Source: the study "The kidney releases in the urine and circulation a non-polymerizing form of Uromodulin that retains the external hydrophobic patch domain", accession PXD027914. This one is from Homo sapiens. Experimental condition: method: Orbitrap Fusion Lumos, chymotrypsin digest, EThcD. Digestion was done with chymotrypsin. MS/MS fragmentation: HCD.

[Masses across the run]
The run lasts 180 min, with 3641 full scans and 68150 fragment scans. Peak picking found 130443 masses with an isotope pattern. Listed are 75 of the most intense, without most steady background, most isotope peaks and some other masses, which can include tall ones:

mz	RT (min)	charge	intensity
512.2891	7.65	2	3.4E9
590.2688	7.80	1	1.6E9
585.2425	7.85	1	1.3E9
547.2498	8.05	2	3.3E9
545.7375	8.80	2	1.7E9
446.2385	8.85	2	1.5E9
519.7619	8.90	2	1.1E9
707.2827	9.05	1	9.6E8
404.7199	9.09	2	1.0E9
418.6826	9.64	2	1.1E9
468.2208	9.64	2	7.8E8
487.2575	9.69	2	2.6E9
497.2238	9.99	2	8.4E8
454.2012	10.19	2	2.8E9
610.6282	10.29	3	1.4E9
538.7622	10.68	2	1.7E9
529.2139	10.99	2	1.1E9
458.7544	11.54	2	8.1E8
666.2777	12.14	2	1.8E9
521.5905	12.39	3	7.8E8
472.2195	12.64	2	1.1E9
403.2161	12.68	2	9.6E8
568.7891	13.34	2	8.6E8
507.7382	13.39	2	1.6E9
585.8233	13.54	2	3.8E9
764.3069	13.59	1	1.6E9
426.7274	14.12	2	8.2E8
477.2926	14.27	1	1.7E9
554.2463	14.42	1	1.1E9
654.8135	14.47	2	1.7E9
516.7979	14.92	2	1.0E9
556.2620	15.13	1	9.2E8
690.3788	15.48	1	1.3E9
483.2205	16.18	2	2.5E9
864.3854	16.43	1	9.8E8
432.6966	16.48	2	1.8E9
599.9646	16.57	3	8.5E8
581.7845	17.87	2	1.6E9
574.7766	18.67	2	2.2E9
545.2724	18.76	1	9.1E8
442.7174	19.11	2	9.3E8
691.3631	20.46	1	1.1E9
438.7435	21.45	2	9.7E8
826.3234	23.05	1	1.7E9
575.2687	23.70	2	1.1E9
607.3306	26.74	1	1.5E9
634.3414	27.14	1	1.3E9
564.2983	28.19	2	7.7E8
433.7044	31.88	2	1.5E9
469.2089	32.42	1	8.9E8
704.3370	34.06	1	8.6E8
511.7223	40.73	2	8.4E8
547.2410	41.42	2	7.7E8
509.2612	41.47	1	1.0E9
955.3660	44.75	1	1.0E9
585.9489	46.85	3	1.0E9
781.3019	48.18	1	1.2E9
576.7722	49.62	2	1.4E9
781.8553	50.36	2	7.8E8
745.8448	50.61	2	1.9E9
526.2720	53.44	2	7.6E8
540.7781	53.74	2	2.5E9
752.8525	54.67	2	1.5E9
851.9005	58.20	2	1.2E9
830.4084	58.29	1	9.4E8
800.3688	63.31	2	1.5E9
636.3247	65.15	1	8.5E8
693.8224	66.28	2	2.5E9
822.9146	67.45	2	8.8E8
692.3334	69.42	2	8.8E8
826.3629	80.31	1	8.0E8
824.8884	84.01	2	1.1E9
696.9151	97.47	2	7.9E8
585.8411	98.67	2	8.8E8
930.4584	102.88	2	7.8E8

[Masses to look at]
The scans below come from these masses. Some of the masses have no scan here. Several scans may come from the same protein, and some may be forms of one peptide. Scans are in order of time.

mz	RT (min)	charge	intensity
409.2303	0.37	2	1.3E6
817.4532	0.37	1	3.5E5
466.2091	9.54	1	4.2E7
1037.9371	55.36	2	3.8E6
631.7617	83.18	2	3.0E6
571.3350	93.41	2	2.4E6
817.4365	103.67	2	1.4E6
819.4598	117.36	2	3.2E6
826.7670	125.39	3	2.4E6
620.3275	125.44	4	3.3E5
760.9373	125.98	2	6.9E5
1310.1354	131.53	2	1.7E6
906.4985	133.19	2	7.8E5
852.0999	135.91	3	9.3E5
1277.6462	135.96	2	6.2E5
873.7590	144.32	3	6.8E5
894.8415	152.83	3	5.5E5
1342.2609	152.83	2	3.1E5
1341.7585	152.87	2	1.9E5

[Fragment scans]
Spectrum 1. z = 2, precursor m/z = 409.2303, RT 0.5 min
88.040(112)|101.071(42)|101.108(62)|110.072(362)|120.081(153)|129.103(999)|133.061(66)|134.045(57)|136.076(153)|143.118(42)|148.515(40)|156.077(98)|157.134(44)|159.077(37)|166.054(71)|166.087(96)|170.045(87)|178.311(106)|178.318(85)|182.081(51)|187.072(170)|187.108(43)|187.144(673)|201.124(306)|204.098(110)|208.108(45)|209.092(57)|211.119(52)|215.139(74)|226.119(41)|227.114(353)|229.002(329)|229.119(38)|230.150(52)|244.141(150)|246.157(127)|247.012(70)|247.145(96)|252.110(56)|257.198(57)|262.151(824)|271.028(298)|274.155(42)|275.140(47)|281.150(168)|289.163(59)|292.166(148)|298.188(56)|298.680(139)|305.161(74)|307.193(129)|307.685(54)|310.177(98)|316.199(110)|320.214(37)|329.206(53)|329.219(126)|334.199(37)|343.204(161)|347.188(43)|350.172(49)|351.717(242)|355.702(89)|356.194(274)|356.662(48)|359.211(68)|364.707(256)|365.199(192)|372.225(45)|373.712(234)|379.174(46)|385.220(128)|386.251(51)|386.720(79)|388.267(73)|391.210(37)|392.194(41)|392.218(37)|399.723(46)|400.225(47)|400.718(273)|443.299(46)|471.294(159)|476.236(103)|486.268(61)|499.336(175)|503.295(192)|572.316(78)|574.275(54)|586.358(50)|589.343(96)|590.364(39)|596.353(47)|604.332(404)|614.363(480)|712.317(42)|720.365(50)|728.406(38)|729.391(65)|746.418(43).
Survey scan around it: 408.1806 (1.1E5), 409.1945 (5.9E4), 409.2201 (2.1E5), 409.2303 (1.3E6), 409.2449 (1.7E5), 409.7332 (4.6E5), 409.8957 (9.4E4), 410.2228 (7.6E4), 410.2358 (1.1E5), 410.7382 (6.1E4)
Matched peaks:
204.098	y2
589.343	y5
351.717	y6++
229.119	b2
385.220	b3
486.268	b4
614.363	b5
307.685	b5++
728.406	b6
364.707	b6++
187.072	y2-NH3
572.316	y5-NH3
343.204	y6-NH3++
596.353	b5-H2O
298.680	b5-H2O++
355.702	b6-H2O++
356.194	b6-NH3++
88.040	a1
201.124	a2
400.225	precursor-H2O++
400.718	precursor-NH3++
386.251	internal-RTK
499.336	internal-LRTK
101.108	imm K
Proposed sequence: DLRTKNA
Est. probability: 0.99

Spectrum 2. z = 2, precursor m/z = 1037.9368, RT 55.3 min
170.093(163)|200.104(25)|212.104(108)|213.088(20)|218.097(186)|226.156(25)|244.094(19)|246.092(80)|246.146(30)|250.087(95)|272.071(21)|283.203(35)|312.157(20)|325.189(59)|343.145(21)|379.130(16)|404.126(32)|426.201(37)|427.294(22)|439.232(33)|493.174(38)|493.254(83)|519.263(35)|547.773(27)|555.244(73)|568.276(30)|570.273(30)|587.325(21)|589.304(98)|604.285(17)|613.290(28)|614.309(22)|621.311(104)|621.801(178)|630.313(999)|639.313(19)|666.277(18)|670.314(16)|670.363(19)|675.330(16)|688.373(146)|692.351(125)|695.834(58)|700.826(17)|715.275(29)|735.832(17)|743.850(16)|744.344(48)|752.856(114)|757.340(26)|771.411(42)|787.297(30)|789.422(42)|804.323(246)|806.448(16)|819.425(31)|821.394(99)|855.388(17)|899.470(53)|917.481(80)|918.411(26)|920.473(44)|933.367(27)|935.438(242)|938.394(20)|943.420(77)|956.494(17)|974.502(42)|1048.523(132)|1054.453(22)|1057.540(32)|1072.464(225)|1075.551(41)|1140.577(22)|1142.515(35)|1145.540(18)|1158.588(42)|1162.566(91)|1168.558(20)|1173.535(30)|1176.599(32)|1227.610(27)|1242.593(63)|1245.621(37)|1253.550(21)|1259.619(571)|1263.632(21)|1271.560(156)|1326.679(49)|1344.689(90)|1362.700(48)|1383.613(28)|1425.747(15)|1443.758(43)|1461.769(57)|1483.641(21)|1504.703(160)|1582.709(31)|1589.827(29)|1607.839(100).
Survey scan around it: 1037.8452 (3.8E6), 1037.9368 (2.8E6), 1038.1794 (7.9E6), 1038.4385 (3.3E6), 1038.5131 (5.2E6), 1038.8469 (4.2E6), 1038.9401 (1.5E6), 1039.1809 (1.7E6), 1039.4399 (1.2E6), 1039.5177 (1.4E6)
Matched peaks: nothing assigned
Proposed sequence: no confident match

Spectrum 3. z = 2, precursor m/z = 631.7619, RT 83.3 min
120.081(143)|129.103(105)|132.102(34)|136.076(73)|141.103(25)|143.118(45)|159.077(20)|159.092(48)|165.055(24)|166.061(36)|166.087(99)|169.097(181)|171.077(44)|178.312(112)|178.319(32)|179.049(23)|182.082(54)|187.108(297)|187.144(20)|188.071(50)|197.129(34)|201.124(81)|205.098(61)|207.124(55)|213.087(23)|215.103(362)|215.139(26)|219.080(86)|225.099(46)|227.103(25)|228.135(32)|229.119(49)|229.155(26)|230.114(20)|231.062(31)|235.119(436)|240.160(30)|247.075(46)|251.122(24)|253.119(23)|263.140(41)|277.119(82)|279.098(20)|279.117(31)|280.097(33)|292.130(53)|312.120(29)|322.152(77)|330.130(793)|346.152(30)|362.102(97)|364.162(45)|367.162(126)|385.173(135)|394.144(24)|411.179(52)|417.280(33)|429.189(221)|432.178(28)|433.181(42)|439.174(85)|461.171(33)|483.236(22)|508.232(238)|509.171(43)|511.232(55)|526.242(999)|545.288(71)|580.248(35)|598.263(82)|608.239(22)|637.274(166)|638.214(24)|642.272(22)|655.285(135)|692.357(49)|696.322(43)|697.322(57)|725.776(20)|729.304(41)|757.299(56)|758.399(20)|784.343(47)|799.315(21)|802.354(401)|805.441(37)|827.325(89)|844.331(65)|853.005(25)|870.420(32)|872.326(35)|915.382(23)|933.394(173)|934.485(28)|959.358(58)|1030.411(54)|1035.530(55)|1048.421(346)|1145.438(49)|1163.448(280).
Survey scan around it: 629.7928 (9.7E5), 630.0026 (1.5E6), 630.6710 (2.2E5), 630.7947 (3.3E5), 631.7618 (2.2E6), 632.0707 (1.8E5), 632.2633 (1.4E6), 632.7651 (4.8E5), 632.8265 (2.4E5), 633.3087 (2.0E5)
Matched peaks:
205.098	y1
292.130	y2
429.189	y3
526.242	y4
655.285	y5
802.354	y6
933.394	y7
1048.421	y8
1163.448	y9
215.103	b2
330.130	b3
461.171	b4
608.239	b5
411.179	y3-H2O
508.232	y4-H2O
637.274	y5-H2O
784.343	y6-H2O
915.382	y7-H2O
1030.411	y8-H2O
1145.438	y9-H2O
312.120	b3-H2O
187.108	a2
580.248	a5
207.124	internal-PH-CO
219.080	internal-DM-CO
225.099	internal-HS
227.103	internal-EP
231.062	internal-DD
235.119	internal-PH
247.075	internal-DM
251.122	internal-MF-CO
277.119	internal-FE
279.117	internal-MF
322.152	internal-PHS
346.152	internal-EPH-H2O
362.102	internal-DDM
364.162	internal-EPH
394.144	internal-DMF
509.171	internal-DDMF
511.232	internal-FEPH
120.081	imm F
159.092	imm W
Proposed sequence: VDDMFEPHSW
Est. probability: 0.99

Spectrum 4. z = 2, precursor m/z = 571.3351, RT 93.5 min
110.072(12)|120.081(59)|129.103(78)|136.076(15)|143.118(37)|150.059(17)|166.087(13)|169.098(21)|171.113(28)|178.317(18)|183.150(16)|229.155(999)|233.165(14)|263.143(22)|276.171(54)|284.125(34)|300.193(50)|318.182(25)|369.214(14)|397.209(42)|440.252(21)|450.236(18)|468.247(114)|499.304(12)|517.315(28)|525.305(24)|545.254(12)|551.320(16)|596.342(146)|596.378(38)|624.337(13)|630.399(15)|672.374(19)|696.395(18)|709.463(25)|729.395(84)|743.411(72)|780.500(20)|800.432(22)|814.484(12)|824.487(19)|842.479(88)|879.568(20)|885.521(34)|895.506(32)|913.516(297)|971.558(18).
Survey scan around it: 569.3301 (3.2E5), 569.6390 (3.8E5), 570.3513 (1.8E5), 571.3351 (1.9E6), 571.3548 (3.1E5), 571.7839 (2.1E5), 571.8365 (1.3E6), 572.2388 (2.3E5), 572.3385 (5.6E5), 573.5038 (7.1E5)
Matched peaks:
229.155	y2
300.193	y3
696.395	y7
824.487	y8
971.558	y9
171.113	b2
318.182	b3
729.395	b7
842.479	b8
913.516	b9
895.506	b9-H2O
143.118	a2
814.484	a8
885.521	a9
169.098	internal-AP
276.171	internal-FK
284.125	internal-PGE
397.209	internal-PGEI
468.247	internal-PGEIA
120.081	imm F
Proposed sequence: GLFKPGEIAPL
Est. probability: 0.99

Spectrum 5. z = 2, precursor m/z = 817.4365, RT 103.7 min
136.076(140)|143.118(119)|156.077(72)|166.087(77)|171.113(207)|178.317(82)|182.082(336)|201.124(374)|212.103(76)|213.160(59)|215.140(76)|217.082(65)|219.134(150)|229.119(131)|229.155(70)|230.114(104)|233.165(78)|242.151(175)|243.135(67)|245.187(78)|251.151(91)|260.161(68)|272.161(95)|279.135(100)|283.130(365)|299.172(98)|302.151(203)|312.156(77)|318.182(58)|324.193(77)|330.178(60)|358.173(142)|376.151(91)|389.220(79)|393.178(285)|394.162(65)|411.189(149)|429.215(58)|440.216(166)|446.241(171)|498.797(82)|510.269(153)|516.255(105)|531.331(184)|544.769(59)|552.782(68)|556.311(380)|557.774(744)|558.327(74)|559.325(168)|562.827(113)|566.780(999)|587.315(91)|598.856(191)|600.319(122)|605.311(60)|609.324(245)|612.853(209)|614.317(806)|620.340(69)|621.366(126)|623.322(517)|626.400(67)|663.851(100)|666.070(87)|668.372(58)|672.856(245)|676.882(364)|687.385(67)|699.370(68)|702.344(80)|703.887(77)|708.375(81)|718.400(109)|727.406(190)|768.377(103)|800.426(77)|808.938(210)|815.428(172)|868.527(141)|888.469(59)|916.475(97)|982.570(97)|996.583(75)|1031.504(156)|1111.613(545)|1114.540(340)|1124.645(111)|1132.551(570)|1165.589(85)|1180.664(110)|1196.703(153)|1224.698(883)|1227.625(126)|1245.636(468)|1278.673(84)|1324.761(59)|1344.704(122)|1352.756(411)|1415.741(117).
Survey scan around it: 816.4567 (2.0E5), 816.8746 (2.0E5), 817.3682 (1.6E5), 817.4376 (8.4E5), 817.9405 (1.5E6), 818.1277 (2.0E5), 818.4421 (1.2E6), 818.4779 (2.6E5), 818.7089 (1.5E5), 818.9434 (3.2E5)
Matched peaks:
219.134	y2
718.400	y7
358.173	b5
587.315	b7
702.344	b8
815.428	b9
916.475	b10
1031.504	b11
516.255	b11++
1132.551	b12
566.780	b12++
1245.636	b13
623.322	b13++
1344.704	b14
672.856	b14++
1415.741	b15
708.375	b15++
201.124	y2-H2O
272.161	y3-H2O
1114.540	b12-H2O
557.774	b12-H2O++
1227.625	b13-H2O
614.317	b13-H2O++
663.851	b14-H2O++
699.370	b15-H2O++
330.178	a5
559.325	a7
143.118	internal-VA-CO
171.113	internal-VA
213.160	internal-LV
215.140	internal-IT
217.082	internal-TD
229.119	internal-DI
Proposed sequence: SGGGVTKDITDTLVAVT
Est. probability: 0.99

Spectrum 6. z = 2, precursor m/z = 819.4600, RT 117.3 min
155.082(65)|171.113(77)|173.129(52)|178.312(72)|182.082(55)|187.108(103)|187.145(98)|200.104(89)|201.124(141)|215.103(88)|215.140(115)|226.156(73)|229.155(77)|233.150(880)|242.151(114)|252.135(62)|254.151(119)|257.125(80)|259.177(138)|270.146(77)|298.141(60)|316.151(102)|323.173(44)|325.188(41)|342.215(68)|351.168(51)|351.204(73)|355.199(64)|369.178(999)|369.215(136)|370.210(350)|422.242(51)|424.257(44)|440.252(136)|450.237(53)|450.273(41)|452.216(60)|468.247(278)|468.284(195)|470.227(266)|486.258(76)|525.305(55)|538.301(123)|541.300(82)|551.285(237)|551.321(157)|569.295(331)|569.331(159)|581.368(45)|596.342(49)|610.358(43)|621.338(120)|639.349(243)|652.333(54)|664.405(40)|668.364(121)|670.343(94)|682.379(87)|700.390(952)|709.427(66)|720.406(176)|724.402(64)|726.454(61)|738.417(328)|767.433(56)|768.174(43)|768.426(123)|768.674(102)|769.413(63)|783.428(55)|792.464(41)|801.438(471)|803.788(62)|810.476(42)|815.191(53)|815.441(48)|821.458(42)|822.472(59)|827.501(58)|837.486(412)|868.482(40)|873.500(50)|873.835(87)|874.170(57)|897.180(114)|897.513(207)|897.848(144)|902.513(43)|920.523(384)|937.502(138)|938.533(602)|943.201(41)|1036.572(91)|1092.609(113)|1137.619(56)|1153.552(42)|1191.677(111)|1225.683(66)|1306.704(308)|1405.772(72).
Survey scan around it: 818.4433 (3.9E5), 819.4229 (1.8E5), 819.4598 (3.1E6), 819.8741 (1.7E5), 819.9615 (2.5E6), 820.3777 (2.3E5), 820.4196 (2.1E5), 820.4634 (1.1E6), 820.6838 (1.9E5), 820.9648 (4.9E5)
Matched peaks:
233.150	y2
700.390	y7
801.438	y8
171.113	b2
242.151	b3
370.210	b4
538.301	b6
639.349	b7
738.417	b8
837.486	b9
938.533	b10
1092.609	b12
1191.677	b13
1306.704	b14
1405.772	b15
215.140	y2-H2O
682.379	y7-H2O
783.428	y8-H2O
450.237	b5-NH3
621.338	b7-H2O
720.406	b8-H2O
920.523	b10-H2O
342.215	a4
155.082	internal-PG
173.129	internal-TV-CO
187.108	internal-VN(deam)-CO
200.104	internal-AQ
201.124	internal-TV
215.103	internal-VN(deam)
252.135	internal-PAT-H2O
254.151	internal-PGV
257.125	internal-GAQ
270.146	internal-PAT
298.141	internal-N(deam)VT-H2O
316.151	internal-N(deam)VT
355.199	internal-VTPG
369.178	internal-PGVN(deam)
369.215	internal-PATV
468.247	internal-PGVN(deam)V
468.284	internal-PATVV
569.295	internal-PGVN(deam)VT
569.331	internal-PATVVT
Proposed sequence: LGAQPATVVTPGVN(deam)VTL
Est. probability: 0.99

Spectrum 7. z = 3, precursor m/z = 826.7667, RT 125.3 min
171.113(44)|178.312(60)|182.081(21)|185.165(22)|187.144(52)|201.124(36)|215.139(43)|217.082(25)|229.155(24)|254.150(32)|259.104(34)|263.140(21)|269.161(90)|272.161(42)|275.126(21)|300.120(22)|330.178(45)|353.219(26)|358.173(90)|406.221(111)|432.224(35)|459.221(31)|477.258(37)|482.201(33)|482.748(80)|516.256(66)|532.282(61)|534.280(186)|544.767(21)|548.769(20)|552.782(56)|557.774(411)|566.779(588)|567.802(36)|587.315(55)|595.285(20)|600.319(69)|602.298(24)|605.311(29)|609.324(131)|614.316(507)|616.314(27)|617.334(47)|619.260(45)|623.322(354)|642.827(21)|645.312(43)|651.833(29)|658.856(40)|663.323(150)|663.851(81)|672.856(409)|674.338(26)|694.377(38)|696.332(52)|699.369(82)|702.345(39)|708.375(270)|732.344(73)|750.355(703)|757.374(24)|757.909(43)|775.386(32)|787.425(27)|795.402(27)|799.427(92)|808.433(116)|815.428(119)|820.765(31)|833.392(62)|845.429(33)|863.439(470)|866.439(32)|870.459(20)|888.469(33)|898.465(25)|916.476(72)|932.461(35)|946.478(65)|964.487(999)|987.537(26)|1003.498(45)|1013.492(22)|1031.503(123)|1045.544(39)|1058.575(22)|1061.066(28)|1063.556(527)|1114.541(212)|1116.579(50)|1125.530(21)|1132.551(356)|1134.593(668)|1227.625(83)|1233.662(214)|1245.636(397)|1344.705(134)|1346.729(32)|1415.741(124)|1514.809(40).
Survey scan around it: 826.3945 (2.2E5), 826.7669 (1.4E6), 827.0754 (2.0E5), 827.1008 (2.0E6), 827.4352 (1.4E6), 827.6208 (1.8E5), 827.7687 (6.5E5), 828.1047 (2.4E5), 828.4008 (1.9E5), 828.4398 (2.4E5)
Compared with scan 5, the neutral mass is about 844.42 Da heavier. Recurring here: that scan's b12, b12++, b13, b13++, b14, b14++, b15 and b15++. Shifted by that mass: that scan's y2 to 1063.556 (y10 here).
Matched peaks:
269.161	y2
406.221	y3
477.258	y4
534.280	y5
663.323	y6
750.355	y7
863.439	y8
432.224	y8++
964.487	y9
482.748	y9++
1063.556	y10
532.282	y10++
1134.593	y11
567.802	y11++
1233.662	y12
617.334	y12++
1061.066	y20++
259.104	b4
358.173	b5
459.221	b6
587.315	b7
702.345	b8
815.428	b9
916.476	b10
1031.503	b11
516.256	b11++
1132.551	b12
566.779	b12++
1245.636	b13
623.322	b13++
1344.705	b14
672.856	b14++
1415.741	b15
708.375	b15++
1514.809	b16
757.909	b16++
808.433	b17++
645.312	y6-H2O
732.344	y7-H2O
845.429	y8-H2O
1045.544	y10-H2O
1116.579	y11-H2O
898.465	b10-H2O
1013.492	b11-H2O
1114.541	b12-H2O
557.774	b12-H2O++
1227.625	b13-H2O
614.316	b13-H2O++
663.851	b14-H2O++
699.369	b15-H2O++
799.427	b17-H2O++
330.178	a5
820.765	precursor-H2O+++
171.113	internal-VA
187.144	internal-IT-CO
201.124	internal-VT
215.139	internal-IT
217.082	internal-TD
254.150	internal-AVT-H2O
272.161	internal-AVT
275.126	internal-HH
Proposed sequence: SGGGVTKDITDTLVAVTISEGAHHL
Est. probability: 0.99

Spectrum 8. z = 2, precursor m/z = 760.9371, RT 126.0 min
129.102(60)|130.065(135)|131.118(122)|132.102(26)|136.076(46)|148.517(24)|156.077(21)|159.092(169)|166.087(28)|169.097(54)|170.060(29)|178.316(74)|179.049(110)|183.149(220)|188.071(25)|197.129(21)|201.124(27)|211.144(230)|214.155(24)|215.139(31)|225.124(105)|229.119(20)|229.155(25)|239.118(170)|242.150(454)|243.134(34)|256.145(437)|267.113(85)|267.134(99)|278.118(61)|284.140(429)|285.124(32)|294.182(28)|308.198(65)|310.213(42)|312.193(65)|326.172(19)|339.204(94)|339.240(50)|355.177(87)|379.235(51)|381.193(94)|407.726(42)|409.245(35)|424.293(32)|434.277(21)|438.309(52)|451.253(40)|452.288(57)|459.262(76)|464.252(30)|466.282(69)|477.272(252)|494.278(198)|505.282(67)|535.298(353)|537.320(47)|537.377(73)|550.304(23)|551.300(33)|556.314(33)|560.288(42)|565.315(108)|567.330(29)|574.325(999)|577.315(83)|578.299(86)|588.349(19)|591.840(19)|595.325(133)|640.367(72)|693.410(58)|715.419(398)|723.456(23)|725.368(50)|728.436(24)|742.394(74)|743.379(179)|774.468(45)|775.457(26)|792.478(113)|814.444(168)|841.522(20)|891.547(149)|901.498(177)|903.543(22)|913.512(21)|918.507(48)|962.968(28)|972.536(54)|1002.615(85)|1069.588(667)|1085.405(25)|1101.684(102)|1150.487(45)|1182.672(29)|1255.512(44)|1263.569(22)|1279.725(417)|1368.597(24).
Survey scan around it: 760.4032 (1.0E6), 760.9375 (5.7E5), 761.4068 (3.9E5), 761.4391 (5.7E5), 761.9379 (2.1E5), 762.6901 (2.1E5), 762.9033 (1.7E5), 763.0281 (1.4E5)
Matched peaks:
179.049	y1
278.118	y2
505.282	y4
715.419	y6
901.498	y7
451.253	y7++
972.536	y8
1069.588	y9
535.298	y9++
1182.672	y10
591.840	y10++
1279.725	y11
640.367	y11++
242.150	b2
339.204	b3
452.288	b4
225.124	b2-NH3
434.277	b4-H2O
214.155	a2
424.293	a4
308.198	internal-PLP
339.240	internal-PIK
355.177	internal-PAW
379.235	internal-PLPA
438.309	internal-PIKV
537.377	internal-PIKVV
565.315	internal-PLPAW
693.410	internal-PAWPIK
159.092	imm W
Proposed sequence: LQPLPAWPIKVVC(cam)
Est. probability: 0.99

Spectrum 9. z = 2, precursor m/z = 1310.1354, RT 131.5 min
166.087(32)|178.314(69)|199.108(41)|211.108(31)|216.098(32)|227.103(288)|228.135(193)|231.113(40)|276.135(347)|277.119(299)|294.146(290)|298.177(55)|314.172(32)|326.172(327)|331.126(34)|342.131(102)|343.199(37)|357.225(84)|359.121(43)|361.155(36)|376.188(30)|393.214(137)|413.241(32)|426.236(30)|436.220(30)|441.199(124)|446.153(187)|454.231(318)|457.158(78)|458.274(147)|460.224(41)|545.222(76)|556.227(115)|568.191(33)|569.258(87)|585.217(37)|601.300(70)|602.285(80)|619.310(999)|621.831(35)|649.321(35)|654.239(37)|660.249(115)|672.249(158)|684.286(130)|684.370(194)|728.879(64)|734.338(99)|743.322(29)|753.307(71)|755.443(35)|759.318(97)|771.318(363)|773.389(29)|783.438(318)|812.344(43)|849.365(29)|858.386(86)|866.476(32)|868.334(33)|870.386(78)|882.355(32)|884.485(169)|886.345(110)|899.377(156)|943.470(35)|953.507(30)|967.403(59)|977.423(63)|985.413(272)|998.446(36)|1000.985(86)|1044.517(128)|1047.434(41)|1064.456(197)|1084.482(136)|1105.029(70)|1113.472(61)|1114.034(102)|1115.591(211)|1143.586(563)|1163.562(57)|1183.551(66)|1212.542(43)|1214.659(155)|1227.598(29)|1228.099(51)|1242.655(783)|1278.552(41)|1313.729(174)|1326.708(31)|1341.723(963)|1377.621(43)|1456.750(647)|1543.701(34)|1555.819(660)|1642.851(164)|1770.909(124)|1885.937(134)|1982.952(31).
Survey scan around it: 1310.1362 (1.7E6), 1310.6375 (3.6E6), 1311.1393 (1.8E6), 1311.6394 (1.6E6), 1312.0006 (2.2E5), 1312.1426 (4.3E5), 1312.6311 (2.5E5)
Matched peaks:
166.087	y1
294.146	y2
393.214	y3
619.310	y5
734.338	y6
849.365	y7
977.423	y8
1064.456	y9
1278.552	y11
1377.621	y12
357.225	b3
458.274	b4
684.370	b6
783.438	b7
884.485	b8
1044.517	b9
1143.586	b10
1242.655	b11
621.831	b11++
1341.723	b12
1456.750	b13
728.879	b13++
1555.819	b14
1642.851	b15
1770.909	b16
1885.937	b17
943.470	b17++
1000.985	b18++
1114.034	b20++
1163.562	b21++
1227.598	b22++
276.135	y2-H2O
277.119	y2-NH3
376.188	y3-NH3
601.300	y5-H2O
602.285	y5-NH3
1047.434	y9-NH3
866.476	b8-H2O
1982.952	b18-H2O
1105.029	b20-H2O++
755.443	a7
1115.591	a10
1214.659	a11
1313.729	a12
199.108	internal-TP
216.098	internal-SQ
227.103	internal-PE
228.135	internal-VQ
314.172	internal-VVD
326.172	internal-PEV
331.126	internal-SQD
342.131	internal-DPE
359.121	internal-QDD
361.155	internal-VTC(cam)
413.241	internal-VVVD
441.199	internal-DPEV
446.153	internal-SQDD
454.231	internal-PEVQ
457.158	internal-DDPE
460.224	internal-VTC(cam)V
1228.099	b22++ isotope
Proposed sequence: ISRTPEVTC(cam)VVVDVSQDDPEVQF
Est. probability: 0.99

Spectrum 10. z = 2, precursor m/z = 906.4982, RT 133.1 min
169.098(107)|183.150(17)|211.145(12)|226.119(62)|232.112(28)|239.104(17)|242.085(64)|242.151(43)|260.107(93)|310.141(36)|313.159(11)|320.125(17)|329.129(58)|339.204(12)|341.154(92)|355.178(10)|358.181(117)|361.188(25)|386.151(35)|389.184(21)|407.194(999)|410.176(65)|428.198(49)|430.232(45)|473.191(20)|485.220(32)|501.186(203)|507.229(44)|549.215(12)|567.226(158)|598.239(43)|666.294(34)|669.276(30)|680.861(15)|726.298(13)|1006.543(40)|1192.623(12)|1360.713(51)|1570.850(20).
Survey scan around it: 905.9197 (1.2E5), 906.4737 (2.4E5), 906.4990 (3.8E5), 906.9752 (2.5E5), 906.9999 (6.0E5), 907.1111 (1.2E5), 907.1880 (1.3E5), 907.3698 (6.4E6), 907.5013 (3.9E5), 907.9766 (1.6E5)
Compared with scan 8, this peptide measures about 291.12 Da heavier. Shared peaks include that scan's b2 and b3. Shifted by that mass, divided by the ion's charge: scan 8's y6 to 1006.543 (y8 here), y7 to 1192.623 (y9 here), y9 to 1360.713 (y11 here), y9++ to 680.861 (y11++ here), y11 to 1570.850 (y13 here).
Matched peaks:
310.141	y2
1006.543	y8
1192.623	y9
1360.713	y11
680.861	y11++
1570.850	y13
242.151	b2
339.204	b3
Proposed sequence: LQPLPAWPIKVVC(cam)QY
Est. probability: 0.90

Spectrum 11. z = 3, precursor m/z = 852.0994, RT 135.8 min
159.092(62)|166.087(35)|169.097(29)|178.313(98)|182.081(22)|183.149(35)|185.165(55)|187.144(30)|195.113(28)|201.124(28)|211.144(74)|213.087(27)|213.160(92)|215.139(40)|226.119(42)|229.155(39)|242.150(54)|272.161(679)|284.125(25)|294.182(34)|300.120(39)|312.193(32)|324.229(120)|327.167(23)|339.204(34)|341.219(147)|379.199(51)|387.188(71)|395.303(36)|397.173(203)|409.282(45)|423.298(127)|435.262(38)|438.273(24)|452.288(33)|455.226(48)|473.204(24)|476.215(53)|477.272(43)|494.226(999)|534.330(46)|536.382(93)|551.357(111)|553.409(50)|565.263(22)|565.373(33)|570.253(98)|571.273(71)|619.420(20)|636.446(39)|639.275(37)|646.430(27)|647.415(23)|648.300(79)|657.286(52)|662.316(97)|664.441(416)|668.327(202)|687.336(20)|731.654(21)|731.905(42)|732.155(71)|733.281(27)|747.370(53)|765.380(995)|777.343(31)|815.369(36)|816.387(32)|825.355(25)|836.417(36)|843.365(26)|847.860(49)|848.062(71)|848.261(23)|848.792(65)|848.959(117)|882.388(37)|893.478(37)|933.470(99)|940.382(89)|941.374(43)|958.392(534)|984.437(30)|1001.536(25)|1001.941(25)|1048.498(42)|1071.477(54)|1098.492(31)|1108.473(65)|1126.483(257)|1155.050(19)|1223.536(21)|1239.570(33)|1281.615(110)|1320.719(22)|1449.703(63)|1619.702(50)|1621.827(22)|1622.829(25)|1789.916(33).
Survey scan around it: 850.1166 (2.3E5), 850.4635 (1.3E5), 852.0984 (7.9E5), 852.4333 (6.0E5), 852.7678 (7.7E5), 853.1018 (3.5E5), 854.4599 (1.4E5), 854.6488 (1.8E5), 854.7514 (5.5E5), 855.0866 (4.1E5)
Matched peaks:
272.161	y3
387.188	y4
571.273	y6
668.327	y7
765.380	y8
836.417	y9
933.470	y10
1048.498	y11
213.160	b2
341.219	b3
438.273	b4
551.357	b5
664.441	b6
1320.719	b12
1621.827	b14
1789.916	b16
747.370	y8-H2O
534.330	b5-NH3
646.430	b6-H2O
647.415	b6-NH3
185.165	a2
636.446	a6
284.125	internal-DPA
300.120	internal-PSD
324.229	internal-PLL
327.167	internal-PQT
339.204	internal-LQP
379.199	internal-PPPS
397.173	internal-PPSD
452.288	internal-LQPL
455.226	internal-PQTQ
473.204	internal-QTQD
494.226	internal-PPPSD
570.253	internal-PQTQD
657.286	internal-PQTQDS
159.092	imm W
1622.829	b14 isotope
Proposed sequence: VLQPLLPQTQDSWDPAPPPSDPGV
Est. probability: 0.99

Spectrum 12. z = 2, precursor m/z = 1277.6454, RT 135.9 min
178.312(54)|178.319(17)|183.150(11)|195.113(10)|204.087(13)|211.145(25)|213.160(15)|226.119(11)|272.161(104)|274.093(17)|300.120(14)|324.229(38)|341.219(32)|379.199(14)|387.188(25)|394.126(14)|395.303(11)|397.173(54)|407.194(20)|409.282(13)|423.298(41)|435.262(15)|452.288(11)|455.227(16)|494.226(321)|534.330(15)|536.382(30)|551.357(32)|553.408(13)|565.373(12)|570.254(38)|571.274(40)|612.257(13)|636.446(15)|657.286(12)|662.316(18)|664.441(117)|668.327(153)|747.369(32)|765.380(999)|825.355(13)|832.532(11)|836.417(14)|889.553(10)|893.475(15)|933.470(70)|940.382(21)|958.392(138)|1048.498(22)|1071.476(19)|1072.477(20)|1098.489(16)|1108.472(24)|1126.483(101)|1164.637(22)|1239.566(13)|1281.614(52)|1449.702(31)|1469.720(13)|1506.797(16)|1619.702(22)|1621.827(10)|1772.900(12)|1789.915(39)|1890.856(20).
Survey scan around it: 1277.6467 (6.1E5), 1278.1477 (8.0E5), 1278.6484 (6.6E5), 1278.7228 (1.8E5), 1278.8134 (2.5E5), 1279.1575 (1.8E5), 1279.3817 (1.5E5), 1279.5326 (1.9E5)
Same neutral mass as scan 11, in a different charge state and at about the same time. The peaks in common include scan 11's y3, y4, y6, y7, y8, y9, y10 and y11.
Matched peaks:
272.161	y3
387.188	y4
571.274	y6
668.327	y7
765.380	y8
836.417	y9
933.470	y10
1048.498	y11
1890.856	y18
213.160	b2
341.219	b3
551.357	b5
664.441	b6
889.553	b8
1506.797	b13
1621.827	b14
1789.915	b16
747.369	y8-H2O
534.330	b5-NH3
1772.900	b16-NH3
636.446	a6
183.150	internal-PL-CO
195.113	internal-PP
211.145	internal-PL
226.119	internal-QP
300.120	internal-PSD
324.229	internal-PLL
379.199	internal-PPPS
397.173	internal-PPSD
452.288	internal-LQPL
455.227	internal-PQTQ
494.226	internal-PPPSD
570.254	internal-PQTQD
657.286	internal-PQTQDS
Proposed sequence: VLQPLLPQTQDSWDPAPPPSDPGV
Est. probability: 0.99

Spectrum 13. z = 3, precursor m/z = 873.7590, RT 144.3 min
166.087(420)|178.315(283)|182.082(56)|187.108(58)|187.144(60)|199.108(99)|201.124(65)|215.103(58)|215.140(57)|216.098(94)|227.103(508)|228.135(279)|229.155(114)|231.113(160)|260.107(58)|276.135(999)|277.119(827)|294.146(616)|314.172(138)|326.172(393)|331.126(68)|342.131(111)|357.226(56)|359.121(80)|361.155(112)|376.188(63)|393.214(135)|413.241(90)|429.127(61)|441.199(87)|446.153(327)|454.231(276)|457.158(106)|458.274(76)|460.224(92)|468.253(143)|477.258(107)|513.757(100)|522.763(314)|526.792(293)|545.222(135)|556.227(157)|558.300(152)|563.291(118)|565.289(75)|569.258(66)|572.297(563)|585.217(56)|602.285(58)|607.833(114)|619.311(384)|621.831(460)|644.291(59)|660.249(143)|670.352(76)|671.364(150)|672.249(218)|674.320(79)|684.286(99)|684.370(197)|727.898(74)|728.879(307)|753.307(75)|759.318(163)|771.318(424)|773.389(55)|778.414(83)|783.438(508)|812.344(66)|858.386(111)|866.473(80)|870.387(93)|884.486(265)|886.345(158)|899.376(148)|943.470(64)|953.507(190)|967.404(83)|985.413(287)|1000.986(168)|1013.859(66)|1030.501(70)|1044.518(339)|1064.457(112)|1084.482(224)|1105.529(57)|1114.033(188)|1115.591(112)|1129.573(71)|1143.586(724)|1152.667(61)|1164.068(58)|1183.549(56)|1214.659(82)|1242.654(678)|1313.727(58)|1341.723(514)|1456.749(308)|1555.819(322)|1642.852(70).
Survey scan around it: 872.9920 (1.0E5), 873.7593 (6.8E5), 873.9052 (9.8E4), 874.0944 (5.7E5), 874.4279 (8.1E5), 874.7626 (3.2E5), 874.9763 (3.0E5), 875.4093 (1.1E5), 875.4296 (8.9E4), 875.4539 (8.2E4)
The same neutral mass as scan 9, in a different charge state, but 13 min later. The peaks in common include scan 9's b17++, b18++, b20++, y1, y2, y3, y5 and y9.
Matched peaks:
166.087	y1
294.146	y2
393.214	y3
619.311	y5
1064.457	y9
201.124	b2
357.226	b3
458.274	b4
684.370	b6
783.438	b7
884.486	b8
1044.518	b9
522.763	b9++
1143.586	b10
572.297	b10++
1242.654	b11
621.831	b11++
1341.723	b12
671.364	b12++
1456.749	b13
728.879	b13++
1555.819	b14
778.414	b14++
1642.852	b15
943.470	b17++
1000.986	b18++
1114.033	b20++
276.135	y2-H2O
277.119	y2-NH3
376.188	y3-NH3
602.285	y5-NH3
866.473	b8-H2O
513.757	b9-H2O++
563.291	b10-H2O++
1105.529	b20-NH3++
1115.591	a10
1214.659	a11
1313.727	a12
187.108	internal-VS
199.108	internal-TP
215.103	internal-VD
216.098	internal-SQ
227.103	internal-PE
228.135	internal-VQ
260.107	internal-C(cam)V
314.172	internal-VVD
326.172	internal-PEV
331.126	internal-SQD
342.131	internal-DPE
359.121	internal-QDD
361.155	internal-VTC(cam)
413.241	internal-VVVD
441.199	internal-DPEV
446.153	internal-SQDD
454.231	internal-PEVQ
457.158	internal-DDPE
460.224	internal-VTC(cam)V
Proposed sequence: ISRTPEVTC(cam)VVVDVSQDDPEVQF
Est. probability: 0.99

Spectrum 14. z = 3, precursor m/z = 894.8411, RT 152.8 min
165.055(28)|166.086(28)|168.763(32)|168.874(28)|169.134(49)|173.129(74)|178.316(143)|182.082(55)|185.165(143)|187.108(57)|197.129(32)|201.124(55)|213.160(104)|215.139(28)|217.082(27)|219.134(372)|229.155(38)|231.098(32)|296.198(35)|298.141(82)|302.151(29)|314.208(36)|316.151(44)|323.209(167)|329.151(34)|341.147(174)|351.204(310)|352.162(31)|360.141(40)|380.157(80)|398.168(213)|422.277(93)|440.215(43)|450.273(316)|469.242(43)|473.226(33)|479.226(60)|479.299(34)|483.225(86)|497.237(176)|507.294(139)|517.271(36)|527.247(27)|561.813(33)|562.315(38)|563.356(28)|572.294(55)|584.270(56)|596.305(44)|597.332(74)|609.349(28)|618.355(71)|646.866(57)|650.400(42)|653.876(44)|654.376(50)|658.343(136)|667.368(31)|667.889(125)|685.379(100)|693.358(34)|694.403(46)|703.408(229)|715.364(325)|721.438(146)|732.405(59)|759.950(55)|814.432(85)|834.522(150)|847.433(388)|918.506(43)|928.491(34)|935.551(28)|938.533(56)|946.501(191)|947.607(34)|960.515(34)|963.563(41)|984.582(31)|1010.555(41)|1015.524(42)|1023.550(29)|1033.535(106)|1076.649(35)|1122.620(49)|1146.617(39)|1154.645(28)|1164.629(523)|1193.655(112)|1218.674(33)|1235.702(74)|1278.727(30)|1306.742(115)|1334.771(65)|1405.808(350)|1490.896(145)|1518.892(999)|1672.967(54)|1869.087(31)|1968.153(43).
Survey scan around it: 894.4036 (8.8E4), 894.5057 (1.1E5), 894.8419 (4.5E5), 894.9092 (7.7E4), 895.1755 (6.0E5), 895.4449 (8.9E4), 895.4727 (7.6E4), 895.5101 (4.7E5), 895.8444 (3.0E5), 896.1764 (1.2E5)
Matched peaks:
219.134	y2
658.343	y7
715.364	y8
814.432	y9
1010.555	y11
1164.629	y13
213.160	b2
314.208	b3
572.294	b5
685.379	b6
938.533	b8
1122.620	b10
561.813	b10++
1235.702	b11
618.355	b11++
1334.771	b12
667.889	b12++
1405.808	b13
703.408	b13++
1518.892	b14
759.950	b14++
1672.967	b16
1869.087	b18
1968.153	b19
984.582	b19++
201.124	y2-H2O
1146.617	y13-H2O
296.198	b3-H2O
667.368	b6-H2O
1218.674	b11-NH3
609.349	b11-H2O++
694.403	b13-H2O++
185.165	a2
1490.896	a14
169.134	internal-PV-CO
187.108	internal-VS
197.129	internal-PV
231.098	internal-TE
341.147	internal-PGAN(deam)
351.204	internal-PGPV
360.141	internal-TEE
440.215	internal-PGAN(deam)V
450.273	internal-PGPVV
473.226	internal-TEEL
507.294	internal-PGPVVG
527.247	internal-PGAN(deam)VS
650.400	internal-PRPSLV
562.315	b10++ isotope
Proposed sequence: LVTEELPRPSLVALPGPVVGPGAN(deam)VSL
Est. probability: 0.90

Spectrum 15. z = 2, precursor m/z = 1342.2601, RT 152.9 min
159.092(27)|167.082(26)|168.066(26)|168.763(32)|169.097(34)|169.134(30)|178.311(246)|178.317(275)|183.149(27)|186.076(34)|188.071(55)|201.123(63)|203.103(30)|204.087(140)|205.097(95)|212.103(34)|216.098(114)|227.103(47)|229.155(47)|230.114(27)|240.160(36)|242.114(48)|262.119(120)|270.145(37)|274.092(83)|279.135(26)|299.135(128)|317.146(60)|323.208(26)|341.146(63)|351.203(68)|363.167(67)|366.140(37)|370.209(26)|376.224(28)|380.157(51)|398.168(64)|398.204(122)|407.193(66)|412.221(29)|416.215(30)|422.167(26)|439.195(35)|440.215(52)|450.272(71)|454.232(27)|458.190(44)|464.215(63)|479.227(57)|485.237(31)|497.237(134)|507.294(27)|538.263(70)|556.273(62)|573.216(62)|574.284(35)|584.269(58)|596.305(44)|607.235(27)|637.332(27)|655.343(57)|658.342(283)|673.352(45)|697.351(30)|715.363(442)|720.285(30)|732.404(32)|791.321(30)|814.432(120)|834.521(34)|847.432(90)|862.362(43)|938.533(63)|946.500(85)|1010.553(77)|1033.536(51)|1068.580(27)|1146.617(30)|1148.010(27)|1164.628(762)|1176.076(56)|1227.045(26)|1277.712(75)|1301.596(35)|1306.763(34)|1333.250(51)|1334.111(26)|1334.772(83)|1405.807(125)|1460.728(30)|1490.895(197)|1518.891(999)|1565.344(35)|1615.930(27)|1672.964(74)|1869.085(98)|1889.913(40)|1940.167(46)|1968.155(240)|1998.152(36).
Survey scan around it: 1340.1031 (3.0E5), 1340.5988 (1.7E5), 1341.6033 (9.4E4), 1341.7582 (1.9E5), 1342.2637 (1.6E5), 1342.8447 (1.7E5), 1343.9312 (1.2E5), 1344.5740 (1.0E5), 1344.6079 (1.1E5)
Matched peaks:
658.342	y7
715.363	y8
814.432	y9
1010.553	y11
1164.628	y13
1277.712	y14
1998.152	y21
938.533	b8
1334.772	b12
1405.807	b13
1518.891	b14
1615.930	b15
1672.964	b16
1869.085	b18
1968.155	b19
201.123	y2-H2O
697.351	y8-H2O
1146.617	y13-H2O
1490.895	a14
1940.167	a19
1333.250	precursor-NH3++
212.103	internal-GPG
341.146	internal-PGAN(deam)
351.203	internal-PGPV
440.215	internal-PGAN(deam)V
450.272	internal-PGPVV
507.294	internal-PGPVVG
Proposed sequence: LVTEELPRPSLVALPGPVVGPGAN(deam)VSL via the M+1 peak
Est. probability: 0.70

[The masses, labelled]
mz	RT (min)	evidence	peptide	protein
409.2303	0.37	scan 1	DLRTKNA	PRCP
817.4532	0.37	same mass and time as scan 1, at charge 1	DLRTKNA	PRCP
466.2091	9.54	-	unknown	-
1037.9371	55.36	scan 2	unknown	-
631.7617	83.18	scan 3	VDDMFEPHSW	PRCP
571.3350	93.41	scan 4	GLFKPGEIAPL	OSCAR
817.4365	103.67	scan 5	SGGGVTKDITDTLVAVT	PRCP
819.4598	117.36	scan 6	LGAQPATVVTPGVN(deam)VTL	OSCAR
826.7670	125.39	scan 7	SGGGVTKDITDTLVAVTISEGAHHL	PRCP
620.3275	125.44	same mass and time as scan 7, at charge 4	SGGGVTKDITDTLVAVTISEGAHHL	PRCP
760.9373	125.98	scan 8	LQPLPAWPIKVVC(cam)	PRCP
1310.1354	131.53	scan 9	ISRTPEVTC(cam)VVVDVSQDDPEVQF	-
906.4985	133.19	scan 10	LQPLPAWPIKVVC(cam)QY	PRCP
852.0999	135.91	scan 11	VLQPLLPQTQDSWDPAPPPSDPGV	OSCAR
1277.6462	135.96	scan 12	VLQPLLPQTQDSWDPAPPPSDPGV	OSCAR
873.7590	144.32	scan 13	ISRTPEVTC(cam)VVVDVSQDDPEVQF	-
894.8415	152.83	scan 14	LVTEELPRPSLVALPGPVVGPGAN(deam)VSL	OSCAR
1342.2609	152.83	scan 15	LVTEELPRPSLVALPGPVVGPGAN(deam)VSL via the M+1 peak (uncertain)	OSCAR, if the peptide is right
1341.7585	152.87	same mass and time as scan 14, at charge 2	LVTEELPRPSLVALPGPVVGPGAN(deam)VSL	OSCAR

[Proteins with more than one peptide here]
- Scans 1, 3, 5, 7, 8 and 10: 6 peptides of Lysosomal Pro-X carboxypeptidase (PRCP, P42785). These scans cover residues 298-312, 376-385 and 433-464 of its 496 residues.
- Scans 4, 6, 11, 12 and 14: 4 peptides of Osteoclast-associated immunoglobulin-like receptor (OSCAR, Q8IYS5). These scans cover residues 35-51, 63-73, 122-148 and 259-282 of its 282 residues. Scan 15 may belong here too.